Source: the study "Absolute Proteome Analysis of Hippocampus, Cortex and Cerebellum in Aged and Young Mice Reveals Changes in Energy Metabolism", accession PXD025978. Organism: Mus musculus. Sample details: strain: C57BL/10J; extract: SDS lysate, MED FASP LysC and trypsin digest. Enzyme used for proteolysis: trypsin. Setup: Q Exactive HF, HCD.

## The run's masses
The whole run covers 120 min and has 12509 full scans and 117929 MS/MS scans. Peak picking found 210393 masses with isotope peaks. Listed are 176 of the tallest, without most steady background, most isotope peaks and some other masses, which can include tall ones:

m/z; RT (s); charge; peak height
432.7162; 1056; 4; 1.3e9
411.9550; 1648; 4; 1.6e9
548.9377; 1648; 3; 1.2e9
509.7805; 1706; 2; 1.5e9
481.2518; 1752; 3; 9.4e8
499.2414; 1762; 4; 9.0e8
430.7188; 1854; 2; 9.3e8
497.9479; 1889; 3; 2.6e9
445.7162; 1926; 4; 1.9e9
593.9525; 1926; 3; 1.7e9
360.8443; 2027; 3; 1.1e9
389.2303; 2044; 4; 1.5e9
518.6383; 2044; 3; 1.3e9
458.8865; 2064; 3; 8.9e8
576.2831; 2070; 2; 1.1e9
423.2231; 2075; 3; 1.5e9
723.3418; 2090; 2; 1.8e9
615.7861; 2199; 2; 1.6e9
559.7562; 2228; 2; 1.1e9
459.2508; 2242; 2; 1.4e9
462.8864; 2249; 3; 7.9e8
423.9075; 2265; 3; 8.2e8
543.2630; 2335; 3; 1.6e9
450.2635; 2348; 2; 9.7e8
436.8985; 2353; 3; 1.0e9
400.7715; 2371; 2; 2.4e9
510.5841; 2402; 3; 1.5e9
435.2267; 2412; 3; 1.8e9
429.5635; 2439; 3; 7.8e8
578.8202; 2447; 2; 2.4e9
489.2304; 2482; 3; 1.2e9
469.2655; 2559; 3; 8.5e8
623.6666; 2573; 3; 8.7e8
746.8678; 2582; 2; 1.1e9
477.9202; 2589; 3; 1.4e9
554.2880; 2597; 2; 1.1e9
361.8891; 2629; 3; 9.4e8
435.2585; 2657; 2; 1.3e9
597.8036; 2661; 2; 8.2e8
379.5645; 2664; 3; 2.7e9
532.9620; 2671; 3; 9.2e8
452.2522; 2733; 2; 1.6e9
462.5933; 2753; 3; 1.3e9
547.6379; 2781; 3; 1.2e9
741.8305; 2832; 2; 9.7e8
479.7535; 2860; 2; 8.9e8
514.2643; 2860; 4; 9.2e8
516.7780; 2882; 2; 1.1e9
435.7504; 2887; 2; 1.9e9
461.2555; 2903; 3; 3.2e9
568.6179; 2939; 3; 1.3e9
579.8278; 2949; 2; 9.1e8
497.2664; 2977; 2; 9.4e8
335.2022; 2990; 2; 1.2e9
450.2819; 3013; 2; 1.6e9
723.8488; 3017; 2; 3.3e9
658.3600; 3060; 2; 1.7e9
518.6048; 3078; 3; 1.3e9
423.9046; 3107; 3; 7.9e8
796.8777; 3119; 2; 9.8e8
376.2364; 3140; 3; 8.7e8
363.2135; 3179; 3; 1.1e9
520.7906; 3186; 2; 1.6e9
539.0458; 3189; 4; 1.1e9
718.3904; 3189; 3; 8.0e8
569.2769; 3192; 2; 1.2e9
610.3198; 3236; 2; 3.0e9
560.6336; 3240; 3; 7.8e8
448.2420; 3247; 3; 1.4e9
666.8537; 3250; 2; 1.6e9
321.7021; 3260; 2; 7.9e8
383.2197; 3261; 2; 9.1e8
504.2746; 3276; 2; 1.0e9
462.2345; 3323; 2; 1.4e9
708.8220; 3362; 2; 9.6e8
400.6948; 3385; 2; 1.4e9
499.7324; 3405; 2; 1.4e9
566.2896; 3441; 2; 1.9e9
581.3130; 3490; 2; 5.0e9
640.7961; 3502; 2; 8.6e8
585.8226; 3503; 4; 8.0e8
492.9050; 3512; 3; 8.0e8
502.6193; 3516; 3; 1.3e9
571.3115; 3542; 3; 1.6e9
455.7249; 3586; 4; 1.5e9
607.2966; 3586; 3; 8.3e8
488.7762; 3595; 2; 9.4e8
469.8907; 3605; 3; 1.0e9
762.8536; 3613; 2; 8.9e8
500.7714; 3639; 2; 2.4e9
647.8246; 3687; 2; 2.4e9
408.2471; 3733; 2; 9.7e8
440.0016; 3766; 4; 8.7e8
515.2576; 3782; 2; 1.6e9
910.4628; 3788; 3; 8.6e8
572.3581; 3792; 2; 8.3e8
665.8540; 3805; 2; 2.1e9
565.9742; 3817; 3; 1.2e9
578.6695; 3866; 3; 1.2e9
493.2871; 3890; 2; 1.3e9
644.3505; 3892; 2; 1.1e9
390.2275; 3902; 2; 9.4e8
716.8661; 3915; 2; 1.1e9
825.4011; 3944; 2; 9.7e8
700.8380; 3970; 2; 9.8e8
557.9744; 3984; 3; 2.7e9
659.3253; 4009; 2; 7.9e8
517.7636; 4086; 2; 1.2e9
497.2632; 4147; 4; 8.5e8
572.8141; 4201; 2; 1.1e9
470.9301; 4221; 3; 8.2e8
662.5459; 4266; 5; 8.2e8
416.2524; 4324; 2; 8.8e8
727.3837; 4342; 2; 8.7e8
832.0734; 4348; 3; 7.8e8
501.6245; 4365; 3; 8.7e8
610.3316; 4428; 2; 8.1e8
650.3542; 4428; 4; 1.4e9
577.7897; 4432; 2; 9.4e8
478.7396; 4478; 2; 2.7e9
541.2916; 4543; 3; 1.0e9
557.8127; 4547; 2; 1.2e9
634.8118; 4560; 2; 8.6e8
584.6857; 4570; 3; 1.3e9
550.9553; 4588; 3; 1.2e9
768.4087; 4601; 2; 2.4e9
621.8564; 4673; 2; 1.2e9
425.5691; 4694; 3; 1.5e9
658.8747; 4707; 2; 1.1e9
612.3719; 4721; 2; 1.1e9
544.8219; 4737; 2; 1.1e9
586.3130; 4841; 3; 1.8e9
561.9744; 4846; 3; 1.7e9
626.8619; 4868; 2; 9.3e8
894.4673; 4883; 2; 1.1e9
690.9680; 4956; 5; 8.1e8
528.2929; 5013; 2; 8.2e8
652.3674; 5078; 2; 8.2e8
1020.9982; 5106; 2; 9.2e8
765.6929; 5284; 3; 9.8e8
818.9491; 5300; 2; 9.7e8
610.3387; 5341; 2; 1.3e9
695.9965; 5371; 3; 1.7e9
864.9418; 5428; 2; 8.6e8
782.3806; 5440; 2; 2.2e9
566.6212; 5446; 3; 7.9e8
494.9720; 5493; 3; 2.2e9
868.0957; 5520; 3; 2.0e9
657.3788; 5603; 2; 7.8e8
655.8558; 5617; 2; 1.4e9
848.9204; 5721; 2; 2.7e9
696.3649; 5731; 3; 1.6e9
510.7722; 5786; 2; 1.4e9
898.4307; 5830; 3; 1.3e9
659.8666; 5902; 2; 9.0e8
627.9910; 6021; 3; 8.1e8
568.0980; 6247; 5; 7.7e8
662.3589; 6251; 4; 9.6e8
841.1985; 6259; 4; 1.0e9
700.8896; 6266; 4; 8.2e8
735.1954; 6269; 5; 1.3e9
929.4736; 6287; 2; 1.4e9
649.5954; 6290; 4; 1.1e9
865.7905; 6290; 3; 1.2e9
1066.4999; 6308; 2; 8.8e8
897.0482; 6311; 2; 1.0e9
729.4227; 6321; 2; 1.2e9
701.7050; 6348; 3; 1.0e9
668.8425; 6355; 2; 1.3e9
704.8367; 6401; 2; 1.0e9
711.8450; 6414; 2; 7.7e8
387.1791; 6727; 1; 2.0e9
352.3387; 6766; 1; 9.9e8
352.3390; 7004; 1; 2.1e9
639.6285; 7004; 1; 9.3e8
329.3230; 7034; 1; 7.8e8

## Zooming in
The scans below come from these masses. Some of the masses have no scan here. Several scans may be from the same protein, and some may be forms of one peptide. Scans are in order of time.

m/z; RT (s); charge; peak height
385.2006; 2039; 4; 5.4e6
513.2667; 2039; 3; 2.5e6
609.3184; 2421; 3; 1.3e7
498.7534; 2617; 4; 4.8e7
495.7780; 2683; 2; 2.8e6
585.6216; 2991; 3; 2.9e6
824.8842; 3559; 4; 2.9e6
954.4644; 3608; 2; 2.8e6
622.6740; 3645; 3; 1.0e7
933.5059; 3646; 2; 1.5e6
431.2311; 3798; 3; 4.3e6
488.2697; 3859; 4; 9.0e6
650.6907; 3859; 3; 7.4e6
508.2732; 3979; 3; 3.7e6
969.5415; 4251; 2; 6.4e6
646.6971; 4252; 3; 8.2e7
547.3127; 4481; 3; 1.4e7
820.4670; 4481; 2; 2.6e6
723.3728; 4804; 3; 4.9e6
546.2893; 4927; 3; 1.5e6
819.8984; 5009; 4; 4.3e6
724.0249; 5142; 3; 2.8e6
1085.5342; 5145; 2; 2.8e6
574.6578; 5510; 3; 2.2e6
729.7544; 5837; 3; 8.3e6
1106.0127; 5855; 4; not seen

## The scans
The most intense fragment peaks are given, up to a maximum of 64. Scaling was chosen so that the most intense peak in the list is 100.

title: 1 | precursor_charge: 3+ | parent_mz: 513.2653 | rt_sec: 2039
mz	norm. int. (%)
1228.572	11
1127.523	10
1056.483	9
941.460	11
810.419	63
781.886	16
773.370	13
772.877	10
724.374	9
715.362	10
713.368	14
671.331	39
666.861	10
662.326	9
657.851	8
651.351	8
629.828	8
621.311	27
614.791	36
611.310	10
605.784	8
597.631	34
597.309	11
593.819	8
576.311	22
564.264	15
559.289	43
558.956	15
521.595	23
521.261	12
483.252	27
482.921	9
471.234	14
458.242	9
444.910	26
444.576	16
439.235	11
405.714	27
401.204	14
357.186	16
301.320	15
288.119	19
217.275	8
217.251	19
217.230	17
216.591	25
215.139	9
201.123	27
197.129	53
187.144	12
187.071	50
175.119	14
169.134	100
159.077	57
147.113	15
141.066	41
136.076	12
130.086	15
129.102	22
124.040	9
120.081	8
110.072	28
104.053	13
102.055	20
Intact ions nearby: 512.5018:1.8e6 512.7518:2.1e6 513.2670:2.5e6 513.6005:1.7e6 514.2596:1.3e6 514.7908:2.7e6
Fragment annotation:
mz,ion
147.113,y1 +K
576.311,y5
713.368,y6 +H
357.186,y6^2
810.419,y7 +P
405.714,y7^2
941.460,y8 +M
471.234,y8^2
1056.483,y9 +D
1127.523,y10 +A
564.264,y10^2
1228.572,y11 +T
614.791,y11^2
671.331,y12^2 +L
197.129,b2 +PV
129.102,y1-18
130.086,y1-17
605.784,y11-18^2
662.326,y12-18^2
169.134,a2
159.077,internal-AD-28
187.071,internal-AD
187.144,internal-LT-28
215.139,internal-LT
288.119,internal-TAD
401.204,internal-LTAD
102.055,E immonium
104.053,M immonium
110.072,H immonium
Shortlist: {"PVLTADMPHSERGK": "99%"}
Protein: A-kinase anchor protein 12 (Akap12, Q9WTQ5)

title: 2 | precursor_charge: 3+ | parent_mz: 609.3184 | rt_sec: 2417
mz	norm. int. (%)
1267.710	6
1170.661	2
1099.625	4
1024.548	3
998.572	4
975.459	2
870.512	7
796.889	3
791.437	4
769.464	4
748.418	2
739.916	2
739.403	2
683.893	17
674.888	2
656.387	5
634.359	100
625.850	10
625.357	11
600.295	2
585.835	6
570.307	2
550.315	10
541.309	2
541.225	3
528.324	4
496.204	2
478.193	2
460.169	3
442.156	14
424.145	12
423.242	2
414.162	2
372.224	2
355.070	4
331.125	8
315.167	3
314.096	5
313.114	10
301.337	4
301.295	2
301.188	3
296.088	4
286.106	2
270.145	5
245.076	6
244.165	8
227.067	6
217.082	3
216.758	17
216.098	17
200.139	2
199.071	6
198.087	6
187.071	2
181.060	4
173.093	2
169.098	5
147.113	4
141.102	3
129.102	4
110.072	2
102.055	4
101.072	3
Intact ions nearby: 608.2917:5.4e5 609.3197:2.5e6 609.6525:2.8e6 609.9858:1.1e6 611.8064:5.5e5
Fragment annotation:
mz,ion
147.113,y1 +K
244.165,y2 +P
301.188,y3 +G
372.224,y4 +A
528.324,y5 +R
656.387,y6 +Q
769.464,y7 +L
870.512,y8 +T
998.572,y9 +Q
1099.625,y10 +T
550.315,y10^2
1170.661,y11 +A
585.835,y11^2
1267.710,y12 +P
634.359,y12^2
683.893,y13^2 +V
791.437,y15^2 +SQ
245.076,b2 +ED
460.169,b4 +SQ
129.102,y1-18
541.309,y10-18^2
625.357,y12-18^2
625.850,y12-17^2
674.888,y13-18^2
739.403,y14-17^2
227.067,b2-18
314.096,b3-18
442.156,b4-18
541.225,b5-18
102.055,a1
217.082,a2
141.102,internal-PA-28
169.098,internal-PA
173.093,internal-AT
198.087,internal-SQ-18
216.098,internal-SQ
270.145,internal-PAT
313.114,internal-DSQ-18
315.167,internal-SQV
331.125,internal-DSQ
101.072,Q immonium
Shortlist: {"EDSQVPATQTLQRAGPK": "99%"}
Protein: A-kinase anchor protein 12 (Akap12, Q9WTQ5)

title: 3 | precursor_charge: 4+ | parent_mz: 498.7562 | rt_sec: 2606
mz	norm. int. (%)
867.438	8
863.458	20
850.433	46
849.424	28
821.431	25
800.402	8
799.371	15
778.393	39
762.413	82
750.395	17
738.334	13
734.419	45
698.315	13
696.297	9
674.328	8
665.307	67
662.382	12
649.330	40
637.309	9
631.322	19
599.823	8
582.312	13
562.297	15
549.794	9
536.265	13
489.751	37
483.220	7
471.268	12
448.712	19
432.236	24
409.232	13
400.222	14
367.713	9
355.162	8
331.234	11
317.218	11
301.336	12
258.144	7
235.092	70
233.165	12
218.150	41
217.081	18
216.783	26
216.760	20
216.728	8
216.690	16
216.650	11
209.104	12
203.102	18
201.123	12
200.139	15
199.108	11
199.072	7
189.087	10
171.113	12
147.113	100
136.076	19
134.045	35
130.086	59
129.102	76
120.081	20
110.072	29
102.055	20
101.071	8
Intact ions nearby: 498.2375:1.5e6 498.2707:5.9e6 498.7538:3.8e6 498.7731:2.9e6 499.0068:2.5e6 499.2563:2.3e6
Fragment annotation:
mz,ion
147.113,y1 +K
662.382,y6
400.222,y7^2 +H
549.794,y10^2 +AEV
696.297,b6
129.102,y1-18
130.086,y1-17
258.144,y2-18
800.402,b15-18^2
850.433,b16-17^2
203.102,a2
101.071,Q immonium
102.055,E immonium
110.072,H immonium
Shortlist: {"TEAHQEVVAEVHVSTVEK": "90%"}
Protein: A-kinase anchor protein 12 (Akap12, Q9WTQ5)
Likely interfering peptide: RFTMELAK [z=2] - y2 218.150, y3 331.234, b4 536.265, b5 665.307, b6 778.393

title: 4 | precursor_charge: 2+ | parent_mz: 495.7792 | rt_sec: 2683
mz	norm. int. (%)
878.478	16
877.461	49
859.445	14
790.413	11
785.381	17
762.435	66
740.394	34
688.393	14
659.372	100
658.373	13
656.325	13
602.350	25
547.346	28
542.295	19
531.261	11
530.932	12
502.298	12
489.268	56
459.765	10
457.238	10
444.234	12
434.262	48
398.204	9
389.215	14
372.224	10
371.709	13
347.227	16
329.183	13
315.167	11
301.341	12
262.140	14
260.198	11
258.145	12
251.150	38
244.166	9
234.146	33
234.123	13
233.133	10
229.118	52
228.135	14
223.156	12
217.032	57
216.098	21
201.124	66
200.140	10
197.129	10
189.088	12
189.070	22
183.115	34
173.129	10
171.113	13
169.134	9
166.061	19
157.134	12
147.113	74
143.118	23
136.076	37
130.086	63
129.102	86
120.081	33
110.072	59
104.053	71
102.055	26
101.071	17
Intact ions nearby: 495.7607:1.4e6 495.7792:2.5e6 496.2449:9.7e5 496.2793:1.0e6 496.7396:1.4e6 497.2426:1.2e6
Fragment annotation:
mz,ion
147.113,y1 +K
234.146,y2 +S
347.227,y3 +L
434.262,y4 +S
547.346,y5 +I
762.435,y7 +SQ
877.461,y8 +D
229.118,b2 +LD
129.102,y1-18
130.086,y1-17
658.373,y6-17
859.445,y8-18
201.124,a2
329.183,internal-SQI
101.071,Q immonium
Shortlist: {"LDSQISLSK": "99%"}
Protein: LysM and putative peptidoglycan-binding domain-containing protein 1 (Lysmd1, Q9D0E3)

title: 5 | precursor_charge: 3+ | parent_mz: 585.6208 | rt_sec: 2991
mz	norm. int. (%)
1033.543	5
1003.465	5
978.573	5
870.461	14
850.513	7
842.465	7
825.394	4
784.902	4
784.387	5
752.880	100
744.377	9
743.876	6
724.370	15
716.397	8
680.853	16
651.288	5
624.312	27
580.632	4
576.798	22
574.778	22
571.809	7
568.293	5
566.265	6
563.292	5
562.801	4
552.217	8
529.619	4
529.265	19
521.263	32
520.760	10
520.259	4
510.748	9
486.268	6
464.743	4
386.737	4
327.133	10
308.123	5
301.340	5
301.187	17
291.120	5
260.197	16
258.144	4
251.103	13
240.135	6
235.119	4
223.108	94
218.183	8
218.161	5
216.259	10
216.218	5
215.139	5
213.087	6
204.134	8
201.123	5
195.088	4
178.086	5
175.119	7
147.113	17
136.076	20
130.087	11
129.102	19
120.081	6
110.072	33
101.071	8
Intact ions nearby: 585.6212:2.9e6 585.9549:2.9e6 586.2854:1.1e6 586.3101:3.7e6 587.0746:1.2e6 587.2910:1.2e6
Fragment annotation:
mz,ion
175.119,y1 +R
510.748,y9^2
574.778,y10^2 +Q
624.312,y11^2 +V
680.853,y12^2 +L
724.370,y13^2 +S
752.880,y14^2 +G
251.103,b2 +SY
308.123,b3 +G
1003.465,y9-17
566.265,y10-17^2
743.876,y14-18^2
223.108,a2
201.123,internal-SL
240.135,internal-GSL-18
258.144,internal-GSL
101.071,Q immonium
136.076,Y immonium
744.377,y14-18^2+i
Shortlist: {"SYGSLVQSSCSPVRER": "90%"}
Protein: LysM and putative peptidoglycan-binding domain-containing protein 1 (Lysmd1, Q9D0E3)
Likely interfering peptide: GNHDGAVQQYIRTIGK [z=3] - y1 147.113, y2 204.134, b6 552.217, b7 651.288, y7 850.513, y8 978.573

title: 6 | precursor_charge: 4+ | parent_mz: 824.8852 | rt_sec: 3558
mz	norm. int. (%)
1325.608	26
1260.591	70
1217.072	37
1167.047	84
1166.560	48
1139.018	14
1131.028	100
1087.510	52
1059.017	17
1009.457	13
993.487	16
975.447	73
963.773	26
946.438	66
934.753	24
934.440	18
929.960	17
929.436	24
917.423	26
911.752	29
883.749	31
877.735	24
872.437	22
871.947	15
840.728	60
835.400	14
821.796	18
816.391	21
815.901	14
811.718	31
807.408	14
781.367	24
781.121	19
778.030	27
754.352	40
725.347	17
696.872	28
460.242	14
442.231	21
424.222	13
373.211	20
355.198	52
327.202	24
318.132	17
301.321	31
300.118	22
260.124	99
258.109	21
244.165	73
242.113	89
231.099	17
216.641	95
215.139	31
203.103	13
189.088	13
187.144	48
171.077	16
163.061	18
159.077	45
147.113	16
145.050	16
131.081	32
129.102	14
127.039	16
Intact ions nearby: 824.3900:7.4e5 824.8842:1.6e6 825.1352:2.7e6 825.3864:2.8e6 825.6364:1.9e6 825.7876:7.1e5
Fragment annotation:
mz,ion
147.113,y1 +K
244.165,y2 +P
807.408,y14^2
871.947,y15^2 +E
929.436,y16^2 +D
993.487,y17^2 +Q
1059.017,y18^2 +M
1087.510,y19^2 +G
725.347,y19^3
1131.028,y20^2 +S
754.352,y20^3
1166.560,y21^2 +A
778.030,y21^3
1217.072,y22^2 +T
811.718,y22^3
1260.591,y23^2 +S
840.728,y23^3
883.749,y24^3 +E
917.423,y25^3 +T
946.438,y26^3 +S
159.077,b2 +SA
260.124,b3 +T
373.211,b4 +L
460.242,b5 +S
975.447,b28^3
129.102,y1-18
242.113,b3-18
355.198,b4-18
442.231,b5-18
1139.018,b23-18^2
131.081,a2
171.077,internal-ST-18
187.144,internal-TL-28
189.088,internal-ST
203.103,internal-TE-28
215.139,internal-TL
231.099,internal-TE
258.109,internal-EQ
300.118,internal-STE-18
318.132,internal-STE
Shortlist: {"SATLSSTESTASGMQDEVRAVGEEQRSEEPK": "99%"}
Protein: A-kinase anchor protein 12 (Akap12, Q9WTQ5)

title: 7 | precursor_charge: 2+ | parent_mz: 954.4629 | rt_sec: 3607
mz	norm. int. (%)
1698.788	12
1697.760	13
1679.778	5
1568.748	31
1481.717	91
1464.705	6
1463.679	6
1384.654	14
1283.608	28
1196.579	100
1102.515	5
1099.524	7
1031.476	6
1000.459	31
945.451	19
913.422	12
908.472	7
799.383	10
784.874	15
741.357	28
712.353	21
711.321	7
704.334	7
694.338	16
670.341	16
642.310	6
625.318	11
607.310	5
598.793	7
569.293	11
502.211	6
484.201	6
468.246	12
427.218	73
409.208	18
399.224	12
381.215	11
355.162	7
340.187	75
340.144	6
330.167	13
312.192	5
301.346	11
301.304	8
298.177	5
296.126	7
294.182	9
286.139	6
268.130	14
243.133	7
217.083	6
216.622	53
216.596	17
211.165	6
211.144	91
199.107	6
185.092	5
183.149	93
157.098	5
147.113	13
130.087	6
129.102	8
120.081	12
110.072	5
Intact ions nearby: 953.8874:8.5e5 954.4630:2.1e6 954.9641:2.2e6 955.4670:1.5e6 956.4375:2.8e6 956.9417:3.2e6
Fragment annotation:
mz,ion
147.113,y1 +K
294.182,y2 +F
381.215,y3 +S
468.246,y4 +S
569.293,y5 +T
670.341,y6 +T
799.383,y7 +E
913.422,y8 +N
1000.459,y9 +S
1099.524,y10 +V
1196.579,y11 +P
598.793,y11^2
1283.608,y12 +S
642.310,y12^2
1384.654,y13 +T
1481.717,y14 +P
741.357,y14^2
1568.748,y15 +S
784.874,y15^2
211.144,b2 +PL
340.187,b3 +E
427.218,b4 +S
625.318,b6 +PT
712.353,b7 +S
908.472,b9 +PV
129.102,y1-18
130.087,y1-17
1679.778,y16-18
409.208,b4-18
607.310,b6-18
694.338,b7-18
183.149,a2
312.192,a3
399.224,a4
945.451,p-18^2
157.098,internal-SP-28
185.092,internal-SP
199.107,internal-PT
217.083,internal-ES
243.133,internal-LE
268.130,internal-SPT-18
286.139,internal-SPT
330.167,internal-LES
120.081,F immonium
Shortlist: {"PLESPTSPVSNETTSSFK": "99%"}
Protein: A-kinase anchor protein 12 (Akap12, Q9WTQ5)

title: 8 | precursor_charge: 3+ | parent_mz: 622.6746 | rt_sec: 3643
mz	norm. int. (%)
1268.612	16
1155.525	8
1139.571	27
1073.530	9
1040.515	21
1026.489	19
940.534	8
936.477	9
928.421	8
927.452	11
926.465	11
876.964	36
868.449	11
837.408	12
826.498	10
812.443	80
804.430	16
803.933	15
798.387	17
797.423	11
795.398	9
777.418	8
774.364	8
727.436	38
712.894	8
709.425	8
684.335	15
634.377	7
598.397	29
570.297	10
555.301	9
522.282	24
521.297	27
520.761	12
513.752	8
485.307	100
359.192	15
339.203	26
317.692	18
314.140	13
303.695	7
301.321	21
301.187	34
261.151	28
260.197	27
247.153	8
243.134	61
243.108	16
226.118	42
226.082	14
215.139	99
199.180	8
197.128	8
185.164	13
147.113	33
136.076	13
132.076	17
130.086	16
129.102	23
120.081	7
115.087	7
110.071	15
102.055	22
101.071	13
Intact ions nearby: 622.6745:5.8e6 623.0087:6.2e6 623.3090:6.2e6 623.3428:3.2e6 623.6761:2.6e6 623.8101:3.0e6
Fragment annotation:
mz,ion
147.113,y1 +K
260.197,y2 +L
485.307,y4 +PQ
598.397,y5 +L
727.436,y6 +E
826.498,y7 +V
940.534,y8 +N
712.894,y12^2
812.443,y14^2 +AQ
876.964,y15^2 +E
243.134,b2 +LE
797.423,b7
926.465,b8 +E
1040.515,b9 +N
520.761,b9^2
1139.571,b10 +V
570.297,b10^2
1268.612,b11 +E
129.102,y1-18
130.086,y1-17
709.425,y6-18
803.933,y14-17^2
868.449,y15-17^2
795.398,b14-17^2
215.139,a2
226.118,internal-PQ
339.203,internal-LPQ
101.071,Q immonium
102.055,E immonium
804.430,y14-17^2+i
Shortlist: {"LEAQRAQENVELPQLK": "99%"}
Protein: A-kinase anchor protein 12 (Akap12, Q9WTQ5)

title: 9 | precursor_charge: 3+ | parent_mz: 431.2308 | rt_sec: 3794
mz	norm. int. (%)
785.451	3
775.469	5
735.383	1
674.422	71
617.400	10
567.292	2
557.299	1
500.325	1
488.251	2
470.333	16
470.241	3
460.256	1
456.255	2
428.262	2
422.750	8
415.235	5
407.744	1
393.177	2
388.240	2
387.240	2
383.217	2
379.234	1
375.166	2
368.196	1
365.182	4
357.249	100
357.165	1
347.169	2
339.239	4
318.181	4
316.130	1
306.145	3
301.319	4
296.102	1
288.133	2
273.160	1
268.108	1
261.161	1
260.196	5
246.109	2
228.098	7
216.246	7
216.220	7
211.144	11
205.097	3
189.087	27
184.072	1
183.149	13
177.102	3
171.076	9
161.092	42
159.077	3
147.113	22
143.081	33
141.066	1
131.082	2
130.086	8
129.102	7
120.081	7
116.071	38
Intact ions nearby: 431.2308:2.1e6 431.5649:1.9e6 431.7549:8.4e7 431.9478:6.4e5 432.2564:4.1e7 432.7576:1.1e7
Fragment annotation:
mz,ion
147.113,y1 +K
735.383,y6
368.196,y6^2
456.255,b4
557.299,b5 +T
129.102,y1-18
130.086,y1-17
428.262,a4
120.081,F immonium
Shortlist: {"REGITPWASFK": "85%"}
Protein: A-kinase anchor protein 12 (Akap12, Q9WTQ5)
Likely interfering peptide: STGFIPIK [z=2] - b2 189.087, b3 246.109, y2 260.196, y3 357.249, b4 393.177, y4 470.333, y5 617.400, y6 674.422, y7 775.469

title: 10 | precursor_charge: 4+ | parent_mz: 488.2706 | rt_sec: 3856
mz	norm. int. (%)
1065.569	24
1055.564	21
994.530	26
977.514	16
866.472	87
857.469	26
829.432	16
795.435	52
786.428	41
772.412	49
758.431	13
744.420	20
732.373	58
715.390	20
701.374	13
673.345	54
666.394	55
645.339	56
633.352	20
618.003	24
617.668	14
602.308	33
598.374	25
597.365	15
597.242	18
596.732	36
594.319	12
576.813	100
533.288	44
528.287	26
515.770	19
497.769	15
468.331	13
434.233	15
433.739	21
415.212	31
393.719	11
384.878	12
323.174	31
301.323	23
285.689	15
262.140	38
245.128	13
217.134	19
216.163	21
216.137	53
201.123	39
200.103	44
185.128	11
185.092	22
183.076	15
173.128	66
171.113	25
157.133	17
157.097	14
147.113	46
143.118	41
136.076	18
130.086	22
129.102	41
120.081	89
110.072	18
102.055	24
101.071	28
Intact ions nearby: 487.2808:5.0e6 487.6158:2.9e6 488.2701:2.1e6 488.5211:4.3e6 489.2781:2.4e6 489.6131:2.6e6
Fragment annotation:
mz,ion
147.113,y1 +K
666.394,y5
795.435,y6 +E
866.472,y7 +A
433.739,y7^2
994.530,y8 +Q
497.769,y8^2
1065.569,y9 +A
533.288,y9^2
617.668,y17^3
171.113,b2 +VA
701.374,b7
772.412,b8 +A
129.102,y1-18
130.086,y1-17
143.118,a2
744.420,a8
101.071,Q immonium
102.055,E immonium
136.076,Y immonium
618.003,y17^3+i
Shortlist: {"VATRGLCAIAQAESLRYK": "99%"}
Protein: Small ribosomal subunit protein uS3 (Rps3, P62908)

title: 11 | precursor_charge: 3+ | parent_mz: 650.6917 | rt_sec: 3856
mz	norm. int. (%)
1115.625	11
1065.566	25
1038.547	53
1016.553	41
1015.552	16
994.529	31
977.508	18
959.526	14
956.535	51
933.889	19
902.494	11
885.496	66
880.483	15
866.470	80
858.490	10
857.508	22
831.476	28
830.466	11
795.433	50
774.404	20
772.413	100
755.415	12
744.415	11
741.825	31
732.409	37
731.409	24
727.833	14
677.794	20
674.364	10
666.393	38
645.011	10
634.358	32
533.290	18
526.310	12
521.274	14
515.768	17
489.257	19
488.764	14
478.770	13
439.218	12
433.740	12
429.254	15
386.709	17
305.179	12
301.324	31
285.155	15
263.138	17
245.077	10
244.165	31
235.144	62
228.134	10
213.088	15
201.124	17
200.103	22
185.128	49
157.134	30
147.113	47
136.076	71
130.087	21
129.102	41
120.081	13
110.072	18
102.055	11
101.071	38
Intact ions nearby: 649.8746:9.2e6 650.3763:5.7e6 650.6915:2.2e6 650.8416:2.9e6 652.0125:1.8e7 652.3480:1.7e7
Same neutral mass as scan 10, at another charge and at about the same time. Shared peaks include that scan's y1, y5, y6, y7, y7^2, y8, y9 and y9^2.
Fragment annotation:
mz,ion
147.113,y1 +K
666.393,y5
795.433,y6 +E
866.470,y7 +A
433.740,y7^2
994.529,y8 +Q
1065.566,y9 +A
533.290,y9^2
772.413,b8
386.709,b8^2
885.496,b9 +I
956.535,b10 +A
478.770,b10^2
129.102,y1-18
130.087,y1-17
977.508,y8-17
488.764,y8-18^2
489.257,y8-17^2
244.165,a3
744.415,a8
645.011,p-17^3
157.134,internal-AI-28
185.128,internal-AI
200.103,internal-AQ
201.124,internal-SL
101.071,Q immonium
102.055,E immonium
136.076,Y immonium
Shortlist: {"VATRGLCAIAQAESLRYK": "90%"}
Protein: Small ribosomal subunit protein uS3 (Rps3, P62908)

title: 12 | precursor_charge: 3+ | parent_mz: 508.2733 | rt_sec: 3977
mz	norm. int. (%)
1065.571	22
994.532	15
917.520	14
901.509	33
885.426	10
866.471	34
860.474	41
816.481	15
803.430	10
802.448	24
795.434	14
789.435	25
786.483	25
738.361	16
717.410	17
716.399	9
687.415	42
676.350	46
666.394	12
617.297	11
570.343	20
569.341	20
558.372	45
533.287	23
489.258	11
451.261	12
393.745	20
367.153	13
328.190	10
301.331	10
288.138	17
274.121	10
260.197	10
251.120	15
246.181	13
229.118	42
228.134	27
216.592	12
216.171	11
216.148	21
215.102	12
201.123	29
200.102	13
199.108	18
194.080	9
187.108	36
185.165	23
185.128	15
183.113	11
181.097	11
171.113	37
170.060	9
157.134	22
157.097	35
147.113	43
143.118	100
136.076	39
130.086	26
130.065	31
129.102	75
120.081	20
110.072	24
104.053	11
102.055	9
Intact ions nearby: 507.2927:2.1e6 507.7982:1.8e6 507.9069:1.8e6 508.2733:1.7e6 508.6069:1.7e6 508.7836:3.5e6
Compared with scan 11, this peptide measures about 427.26 Da lighter. The peaks in common include scan 11's y1, y5, y6, y7, y8, y9 and y9^2.
Fragment annotation:
mz,ion
147.113,y1 +K
666.394,y5
795.434,y6 +E
866.471,y7 +A
994.532,y8 +Q
1065.571,y9 +A
533.287,y9^2
171.113,b2 +GL
274.121,b3 +C
129.102,y1-18
130.086,y1-17
489.258,y8-17^2
143.118,a2
288.138,internal-LCA
102.055,E immonium
136.076,Y immonium
Shortlist: {"GLCAIAQAESLRYK": "99%"}
Protein: Small ribosomal subunit protein uS3 (Rps3, P62908)

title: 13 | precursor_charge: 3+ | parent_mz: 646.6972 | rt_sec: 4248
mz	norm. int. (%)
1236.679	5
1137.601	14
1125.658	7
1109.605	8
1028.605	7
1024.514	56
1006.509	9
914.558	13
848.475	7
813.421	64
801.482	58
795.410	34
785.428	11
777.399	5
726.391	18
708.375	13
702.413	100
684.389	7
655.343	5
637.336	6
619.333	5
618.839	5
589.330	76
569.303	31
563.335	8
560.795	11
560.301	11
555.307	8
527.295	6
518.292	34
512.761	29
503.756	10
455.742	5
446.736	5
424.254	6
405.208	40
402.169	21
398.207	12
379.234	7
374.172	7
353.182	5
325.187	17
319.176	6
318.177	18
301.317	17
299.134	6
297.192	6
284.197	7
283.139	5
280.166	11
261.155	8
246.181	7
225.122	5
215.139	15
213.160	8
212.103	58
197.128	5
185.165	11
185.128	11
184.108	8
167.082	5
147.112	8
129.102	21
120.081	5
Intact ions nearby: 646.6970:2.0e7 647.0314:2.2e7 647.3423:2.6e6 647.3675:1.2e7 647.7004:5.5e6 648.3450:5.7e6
Fragment annotation:
mz,ion
147.112,y1 +K
261.155,y2 +N
318.177,y3 +G
405.208,y4 +S
518.292,y5 +L
589.330,y6 +A
702.413,y7 +I
801.482,y8 +V
914.558,y9 +I
1028.605,y10 +N
1125.658,y11 +P
563.335,y11^2
848.475,y16^2
527.295,b4
726.391,b6 +QA
813.421,b7 +S
455.742,b8^2 +P
1024.514,b9 +N
512.761,b9^2
1137.601,b10 +I
569.303,b10^2
1236.679,b11 +V
618.839,b11^2
129.102,y1-18
225.122,b2-18
353.182,b3-18
637.336,b5-18
319.176,b5-18^2
708.375,b6-18
795.410,b7-18
398.207,b7-18^2
446.736,b8-18^2
1006.509,b9-18
503.756,b9-18^2
560.301,b10-18^2
560.795,b10-17^2
215.139,a2
785.428,a7
1109.605,a10
184.108,internal-PN-28
185.128,internal-IA
185.165,internal-IV-28
212.103,internal-PN
213.160,internal-IV
284.197,internal-VIA
299.134,internal-SPN
325.187,internal-PNI
424.254,internal-PNIV
Shortlist: {"ELQRQASPNIVIALSGNK": "99%"}
Protein: Ras-related protein Rab-5A (Rab5a, Q9CQD1)

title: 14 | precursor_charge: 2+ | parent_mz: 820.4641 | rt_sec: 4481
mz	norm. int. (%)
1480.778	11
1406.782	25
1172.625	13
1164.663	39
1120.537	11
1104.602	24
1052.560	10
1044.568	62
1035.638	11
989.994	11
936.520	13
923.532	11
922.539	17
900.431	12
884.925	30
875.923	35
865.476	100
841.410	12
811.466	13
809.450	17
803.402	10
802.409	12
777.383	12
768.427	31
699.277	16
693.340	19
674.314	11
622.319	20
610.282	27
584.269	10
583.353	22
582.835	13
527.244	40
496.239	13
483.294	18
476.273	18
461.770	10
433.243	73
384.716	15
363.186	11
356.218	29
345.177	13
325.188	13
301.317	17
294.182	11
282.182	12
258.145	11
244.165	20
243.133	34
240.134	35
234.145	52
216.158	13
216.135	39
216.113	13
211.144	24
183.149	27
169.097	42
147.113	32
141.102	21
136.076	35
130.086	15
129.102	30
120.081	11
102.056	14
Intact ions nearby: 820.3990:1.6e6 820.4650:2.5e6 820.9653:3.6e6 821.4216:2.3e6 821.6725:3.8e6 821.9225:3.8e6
Fragment annotation:
mz,ion
147.113,y1 +K
234.145,y2 +S
363.186,y3 +E
476.273,y4 +L
583.353,b5
809.450,b7 +PE
922.539,b8 +I
461.770,b8^2
1035.638,b9 +L
1164.663,b10 +E
582.835,b10^2
1406.782,b12 +LE
129.102,y1-18
130.086,y1-17
216.135,y2-18
345.177,y3-18
811.466,p-18^2
356.218,internal-EIL
102.056,E immonium
Shortlist: {"ILRAEPEILELESK": "99%"}
Protein: A-kinase anchor protein 12 (Akap12, Q9WTQ5)
Likely interfering peptide: LPEDDEPPARPPAPAGASPLAEPAAPPSTPAAPK [z=4] - b2 211.144, y2 244.165, y5 483.294, y8 768.427, y9 865.476, y10 936.520, y12 1104.602

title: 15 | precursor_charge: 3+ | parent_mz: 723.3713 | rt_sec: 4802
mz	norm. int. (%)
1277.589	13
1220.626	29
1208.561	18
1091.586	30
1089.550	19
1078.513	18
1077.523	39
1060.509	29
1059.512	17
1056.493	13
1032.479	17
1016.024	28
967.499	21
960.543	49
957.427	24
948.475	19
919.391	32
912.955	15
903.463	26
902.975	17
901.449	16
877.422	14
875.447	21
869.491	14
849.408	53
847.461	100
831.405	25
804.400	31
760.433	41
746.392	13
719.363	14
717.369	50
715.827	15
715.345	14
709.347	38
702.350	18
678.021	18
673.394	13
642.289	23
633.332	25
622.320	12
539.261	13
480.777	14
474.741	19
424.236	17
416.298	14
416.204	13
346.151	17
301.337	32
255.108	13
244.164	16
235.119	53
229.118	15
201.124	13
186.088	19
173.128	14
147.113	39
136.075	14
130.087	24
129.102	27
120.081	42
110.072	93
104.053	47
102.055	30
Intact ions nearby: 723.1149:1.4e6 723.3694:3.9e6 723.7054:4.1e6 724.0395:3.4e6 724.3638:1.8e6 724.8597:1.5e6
Fragment annotation:
mz,ion
147.113,y1 +K
416.298,y3 +RI
673.394,y5 +QE
760.433,y6 +S
847.461,y7 +S
424.236,y7^2
960.543,y8 +L
480.777,y8^2
1091.586,y9 +M
1220.626,y10 +E
902.975,y16^2
967.499,y17^2 +E
1016.024,y18^2 +P
235.119,b2 +HP
633.332,b6
849.408,b8 +SE
948.475,b9 +V
474.741,b9^2
1077.523,b10 +E
539.261,b10^2
1208.561,b11 +M
129.102,y1-18
130.087,y1-17
346.151,b3-18
702.350,b7-18
831.405,b8-18
416.204,b8-18^2
1059.512,b10-18
717.369,p-18^3
173.128,internal-LS-28
201.124,internal-LS
229.118,internal-EV
102.055,E immonium
104.053,M immonium
110.072,H immonium
Shortlist: {"HPEGIVSEVEMLSSQERIK": "99%"}
Protein: A-kinase anchor protein 12 (Akap12, Q9WTQ5)

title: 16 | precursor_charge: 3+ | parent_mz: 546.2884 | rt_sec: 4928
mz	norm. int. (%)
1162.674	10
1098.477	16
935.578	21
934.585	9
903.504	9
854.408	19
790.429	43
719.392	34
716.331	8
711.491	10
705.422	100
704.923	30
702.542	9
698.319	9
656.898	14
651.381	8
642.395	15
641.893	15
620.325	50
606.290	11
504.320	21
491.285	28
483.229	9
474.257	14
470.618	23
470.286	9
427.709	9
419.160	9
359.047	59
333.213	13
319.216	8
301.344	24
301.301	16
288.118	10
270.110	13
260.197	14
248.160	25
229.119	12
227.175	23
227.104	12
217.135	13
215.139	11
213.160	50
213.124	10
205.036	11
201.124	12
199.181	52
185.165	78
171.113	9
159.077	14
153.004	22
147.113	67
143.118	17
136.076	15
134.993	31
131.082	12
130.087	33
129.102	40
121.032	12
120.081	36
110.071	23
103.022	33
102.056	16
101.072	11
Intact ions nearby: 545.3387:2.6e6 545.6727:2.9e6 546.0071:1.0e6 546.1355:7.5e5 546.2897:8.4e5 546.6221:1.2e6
Fragment annotation:
mz,ion
147.113,y1 +K
333.213,y3 +SV
491.285,y5 +SA
620.325,y6 +E
719.392,y7 +V
790.429,y8 +A
159.077,b2 +AS
288.118,b3 +E
419.160,b4 +M
129.102,y1-18
130.087,y1-17
474.257,y5-17
270.110,b3-18
716.331,b7-18
131.082,a2
102.056,E immonium
Shortlist: {"ASEMITTLAVESASVK": "99%"}
Protein: A-kinase anchor protein 12 (Akap12, Q9WTQ5)

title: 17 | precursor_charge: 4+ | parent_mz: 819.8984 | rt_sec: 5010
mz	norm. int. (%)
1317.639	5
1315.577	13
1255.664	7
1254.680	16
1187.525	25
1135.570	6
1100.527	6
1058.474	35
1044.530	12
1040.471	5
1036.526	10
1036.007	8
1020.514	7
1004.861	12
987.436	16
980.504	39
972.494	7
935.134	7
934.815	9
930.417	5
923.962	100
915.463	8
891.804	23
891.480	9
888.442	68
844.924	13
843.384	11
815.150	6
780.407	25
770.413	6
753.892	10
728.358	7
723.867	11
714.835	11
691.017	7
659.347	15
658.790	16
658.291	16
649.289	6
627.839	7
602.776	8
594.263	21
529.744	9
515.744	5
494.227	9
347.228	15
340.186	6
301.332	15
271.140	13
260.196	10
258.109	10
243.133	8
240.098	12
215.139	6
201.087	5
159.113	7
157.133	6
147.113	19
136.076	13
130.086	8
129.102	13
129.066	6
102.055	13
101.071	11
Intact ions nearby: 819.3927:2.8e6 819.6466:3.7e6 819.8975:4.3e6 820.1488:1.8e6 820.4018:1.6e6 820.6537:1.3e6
Fragment annotation:
mz,ion
147.113,y1 +K
260.196,y2 +I
347.228,y3 +S
659.347,y11^2
723.867,y12^2 +E
780.407,y13^2 +I
844.924,y14^2 +E
888.442,y15^2 +S
923.962,y16^2 +A
980.504,y17^2 +L
1044.530,y18^2 +Q
243.133,b2 +LE
728.358,b6
843.384,b7 +D
930.417,b8 +S
987.436,b9 +G
494.227,b9^2
1058.474,b10 +A
529.744,b10^2
1187.525,b11 +E
594.263,b11^2
1315.577,b12 +Q
658.291,b12^2
714.835,b13^2 +L
129.102,y1-18
130.086,y1-17
1135.570,y20-18^2
1040.471,b10-18
649.289,b12-18^2
215.139,a2
129.066,internal-GA
201.087,internal-AE
240.098,internal-EQ-18
258.109,internal-EQ
340.186,internal-IEP
101.071,Q immonium
102.055,E immonium
658.790,b12^2+i
Shortlist: {"LEERAEDSGAEQLASEIEPSREESWVSIK via the M+2 peak": "99%"}
Protein: A-kinase anchor protein 12 (Akap12, Q9WTQ5)

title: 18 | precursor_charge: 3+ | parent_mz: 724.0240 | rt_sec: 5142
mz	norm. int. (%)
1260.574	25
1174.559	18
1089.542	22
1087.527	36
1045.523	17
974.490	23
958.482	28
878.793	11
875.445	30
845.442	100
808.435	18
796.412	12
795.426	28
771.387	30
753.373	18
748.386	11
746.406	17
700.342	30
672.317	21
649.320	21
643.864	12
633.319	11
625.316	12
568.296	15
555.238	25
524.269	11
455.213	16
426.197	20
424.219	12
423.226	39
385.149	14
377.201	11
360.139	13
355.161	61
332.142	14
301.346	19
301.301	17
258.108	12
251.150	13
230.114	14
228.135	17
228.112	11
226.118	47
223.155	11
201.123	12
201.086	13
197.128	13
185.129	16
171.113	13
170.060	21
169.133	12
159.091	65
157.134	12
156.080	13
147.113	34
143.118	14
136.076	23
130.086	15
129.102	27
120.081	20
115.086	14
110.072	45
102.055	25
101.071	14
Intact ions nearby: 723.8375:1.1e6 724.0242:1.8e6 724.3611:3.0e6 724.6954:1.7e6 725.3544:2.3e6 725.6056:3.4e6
Fragment annotation:
mz,ion
147.113,y1 +K
649.320,y5
748.386,y6 +V
845.442,y7 +P
423.226,y7^2
974.490,y8 +E
1045.523,y9 +A
1174.559,y10 +E
700.342,y12^2 +PQ
185.129,b2 +LA
672.317,b6
771.387,b7 +V
129.102,y1-18
130.086,y1-17
753.373,b7-18
157.134,a2
355.161,internal-PQE
426.197,internal-PQEA
455.213,internal-EPVE
555.238,internal-PQEAE
568.296,internal-PVEEL
101.071,Q immonium
102.055,E immonium
Shortlist: {"LAETQEVPQEAEPVEELMK": "99%"}
Protein: A-kinase anchor protein 12 (Akap12, Q9WTQ5)

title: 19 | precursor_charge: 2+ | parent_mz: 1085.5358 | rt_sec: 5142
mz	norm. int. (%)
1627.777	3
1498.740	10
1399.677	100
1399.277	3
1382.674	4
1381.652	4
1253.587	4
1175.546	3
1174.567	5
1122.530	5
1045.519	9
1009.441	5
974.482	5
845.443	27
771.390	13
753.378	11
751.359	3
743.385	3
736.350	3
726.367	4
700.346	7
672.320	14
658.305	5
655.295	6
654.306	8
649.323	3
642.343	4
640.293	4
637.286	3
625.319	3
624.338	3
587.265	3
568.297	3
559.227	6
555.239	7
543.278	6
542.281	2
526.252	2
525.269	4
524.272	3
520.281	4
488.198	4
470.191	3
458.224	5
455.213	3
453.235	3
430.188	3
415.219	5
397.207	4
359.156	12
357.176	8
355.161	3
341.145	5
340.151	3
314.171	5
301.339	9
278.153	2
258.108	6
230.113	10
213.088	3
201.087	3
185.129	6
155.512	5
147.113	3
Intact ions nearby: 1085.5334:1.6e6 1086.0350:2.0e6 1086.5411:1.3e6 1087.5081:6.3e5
The same neutral mass as scan 18, in a different charge state and at about the same time. The peaks in common include scan 18's b7, y1, y5, y7, y8, y9, y10 and y12^2.
Fragment annotation:
mz,ion
147.113,y1 +K
278.153,y2 +M
520.281,y4 +EL
649.323,y5 +E
845.443,y7 +PV
974.482,y8 +E
1045.519,y9 +A
1174.567,y10 +E
1399.677,y12 +PQ
700.346,y12^2
1498.740,y13 +V
1627.777,y14 +E
185.129,b2 +LA
314.171,b3 +E
415.219,b4 +T
543.278,b5 +Q
672.320,b6 +E
771.390,b7 +V
397.207,b4-18
525.269,b5-18
526.252,b5-17
654.306,b6-18
655.295,b6-17
753.378,b7-18
201.087,internal-AE
230.113,internal-TQ
258.108,internal-QE
341.145,internal-ETQ-18
355.161,internal-PQE
357.176,internal-QEV
359.156,internal-ETQ
455.213,internal-EPVE
458.224,internal-TQEV
488.198,internal-ETQE
555.239,internal-PQEAE
568.297,internal-PVEEL
Shortlist: {"LAETQEVPQEAEPVEELMK": "99%"}
Protein: A-kinase anchor protein 12 (Akap12, Q9WTQ5)

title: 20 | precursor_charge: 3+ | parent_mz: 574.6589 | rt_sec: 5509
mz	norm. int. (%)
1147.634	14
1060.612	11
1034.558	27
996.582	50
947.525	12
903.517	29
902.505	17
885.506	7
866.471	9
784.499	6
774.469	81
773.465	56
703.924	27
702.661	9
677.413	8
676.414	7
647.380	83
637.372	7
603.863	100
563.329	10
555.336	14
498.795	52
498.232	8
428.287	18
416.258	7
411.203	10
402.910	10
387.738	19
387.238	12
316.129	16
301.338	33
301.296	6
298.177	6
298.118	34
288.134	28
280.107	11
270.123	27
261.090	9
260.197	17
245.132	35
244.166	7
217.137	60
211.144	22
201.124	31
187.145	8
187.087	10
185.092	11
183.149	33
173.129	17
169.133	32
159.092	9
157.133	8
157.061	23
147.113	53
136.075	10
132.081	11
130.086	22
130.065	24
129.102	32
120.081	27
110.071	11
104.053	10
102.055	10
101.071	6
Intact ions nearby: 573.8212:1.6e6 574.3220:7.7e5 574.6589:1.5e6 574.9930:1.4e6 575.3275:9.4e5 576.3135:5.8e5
Fragment annotation:
mz,ion
147.113,y1 +K
260.197,y2 +L
428.287,y4 +PA
784.499,y7 +RSL
996.582,y9 +PD
498.795,y9^2
555.336,y10^2 +L
603.863,y11^2 +P
647.380,y12^2 +S
703.924,y13^2 +L
316.129,b2 +EW
129.102,y1-18
130.086,y1-17
298.118,b2-18
411.203,b3-18
498.232,b4-18
102.055,a1
288.134,a2
298.177,internal-LSP
159.092,W immonium
Shortlist: {"EWLSPLPDRSLPALK": "99%"}
Protein: Protein IWS1 homolog (Iws1, Q8C1D8)

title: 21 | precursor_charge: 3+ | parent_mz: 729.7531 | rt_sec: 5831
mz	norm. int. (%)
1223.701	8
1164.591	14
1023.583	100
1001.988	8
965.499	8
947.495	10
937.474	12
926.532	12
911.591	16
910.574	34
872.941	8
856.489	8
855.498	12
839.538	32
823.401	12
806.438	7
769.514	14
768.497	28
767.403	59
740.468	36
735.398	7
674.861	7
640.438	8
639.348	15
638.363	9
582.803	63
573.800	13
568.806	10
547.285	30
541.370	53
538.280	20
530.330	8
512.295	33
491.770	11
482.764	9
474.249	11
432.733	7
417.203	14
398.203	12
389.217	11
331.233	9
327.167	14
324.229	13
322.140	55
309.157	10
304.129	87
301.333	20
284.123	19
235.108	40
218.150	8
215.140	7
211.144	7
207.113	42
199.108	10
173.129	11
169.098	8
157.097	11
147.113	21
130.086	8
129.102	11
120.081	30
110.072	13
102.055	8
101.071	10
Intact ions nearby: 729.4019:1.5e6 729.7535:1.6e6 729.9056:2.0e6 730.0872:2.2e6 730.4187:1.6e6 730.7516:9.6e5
Fragment annotation:
mz,ion
147.113,y1 +K
218.150,y2 +A
331.233,y3 +L
541.370,y5 +PI
640.438,y6 +V
768.497,y8 +GA
839.538,y9 +A
910.574,y10 +A
638.363,b6
767.403,b7 +E
432.733,b8^2 +P
965.499,b9 +T
547.285,b10^2 +Q
1164.591,b11 +A
582.803,b11^2
639.348,b12^2 +L
674.861,b13^2 +A
129.102,y1-18
130.086,y1-17
947.495,b9-18
474.249,b9-18^2
538.280,b10-18^2
573.800,b11-18^2
309.157,internal-PTQ-18
324.229,internal-PIL
327.167,internal-PTQ
398.203,internal-PTQA
101.071,Q immonium
102.055,E immonium
Shortlist: {"PGRDVLEPTQALAAGAVPILAK": "99%"}
Protein: A-kinase anchor protein 12 (Akap12, Q9WTQ5)

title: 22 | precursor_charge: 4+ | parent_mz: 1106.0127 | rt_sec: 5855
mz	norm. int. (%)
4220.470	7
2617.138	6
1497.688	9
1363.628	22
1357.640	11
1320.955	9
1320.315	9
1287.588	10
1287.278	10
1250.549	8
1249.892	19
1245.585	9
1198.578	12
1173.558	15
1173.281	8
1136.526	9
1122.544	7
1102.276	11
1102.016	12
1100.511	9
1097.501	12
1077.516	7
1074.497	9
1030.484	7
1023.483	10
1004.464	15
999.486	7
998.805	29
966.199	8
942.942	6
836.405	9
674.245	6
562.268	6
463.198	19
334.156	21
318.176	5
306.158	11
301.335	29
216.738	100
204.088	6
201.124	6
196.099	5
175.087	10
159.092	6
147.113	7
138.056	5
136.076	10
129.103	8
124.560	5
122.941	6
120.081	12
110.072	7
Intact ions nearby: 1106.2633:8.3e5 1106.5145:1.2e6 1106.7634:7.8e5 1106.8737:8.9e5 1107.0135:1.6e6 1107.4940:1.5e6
Fragment annotation: nothing assigned
Shortlist: no peptide assigned

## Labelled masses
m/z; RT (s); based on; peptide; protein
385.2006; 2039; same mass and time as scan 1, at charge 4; PVLTADMPHSERGK; Akap12
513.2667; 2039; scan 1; PVLTADMPHSERGK; Akap12
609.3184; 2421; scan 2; EDSQVPATQTLQRAGPK; Akap12
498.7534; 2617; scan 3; TEAHQEVVAEVHVSTVEK; Akap12
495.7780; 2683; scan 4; LDSQISLSK; Lysmd1
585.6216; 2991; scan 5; SYGSLVQSSCSPVRER; Lysmd1
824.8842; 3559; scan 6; SATLSSTESTASGMQDEVRAVGEEQRSEEPK; Akap12
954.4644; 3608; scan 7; PLESPTSPVSNETTSSFK; Akap12
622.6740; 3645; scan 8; LEAQRAQENVELPQLK; Akap12
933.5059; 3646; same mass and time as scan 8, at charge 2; LEAQRAQENVELPQLK; Akap12
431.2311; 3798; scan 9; REGITPWASFK; Akap12
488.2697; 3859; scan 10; VATRGLCAIAQAESLRYK; Rps3
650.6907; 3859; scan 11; VATRGLCAIAQAESLRYK; Rps3
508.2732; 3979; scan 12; GLCAIAQAESLRYK; Rps3
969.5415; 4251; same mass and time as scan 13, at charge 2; ELQRQASPNIVIALSGNK; Rab5a
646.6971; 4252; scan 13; ELQRQASPNIVIALSGNK; Rab5a
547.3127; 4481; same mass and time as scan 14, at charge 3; ILRAEPEILELESK; Akap12
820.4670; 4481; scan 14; ILRAEPEILELESK; Akap12
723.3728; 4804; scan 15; HPEGIVSEVEMLSSQERIK; Akap12
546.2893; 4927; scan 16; ASEMITTLAVESASVK; Akap12
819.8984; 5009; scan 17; LEERAEDSGAEQLASEIEPSREESWVSIK via the M+2 peak; Akap12
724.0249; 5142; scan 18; LAETQEVPQEAEPVEELMK; Akap12
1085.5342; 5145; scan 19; LAETQEVPQEAEPVEELMK; Akap12
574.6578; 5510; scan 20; EWLSPLPDRSLPALK; Iws1
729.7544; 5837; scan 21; PGRDVLEPTQALAAGAVPILAK; Akap12
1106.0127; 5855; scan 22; unknown; -

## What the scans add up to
- Scans 1, 2, 3, 6, 7, 8, 9, 14, 15, 16, 17, 18, 19 and 21: 13 peptides of A-kinase anchor protein 12 (Akap12, Q9WTQ5). These scans cover residues 267-284, 386-403, 431-449, 476-494, 590-600, 626-656, 760-788, 840-855, 1031-1047, 1205-1226, 1334-1347, 1492-1505 and 1589-1604 of its 1684 residues.
- Scans 4 and 5: 2 peptides of LysM and putative peptidoglycan-binding domain-containing protein 1 (Lysmd1, Q9D0E3). These scans cover residues 23-38 and 160-168 of its 226 residues.
- Scans 10, 11 and 12: 2 peptides of Small ribosomal subunit protein uS3 (Rps3, P62908). These scans cover residues 91-108 of its 243 residues.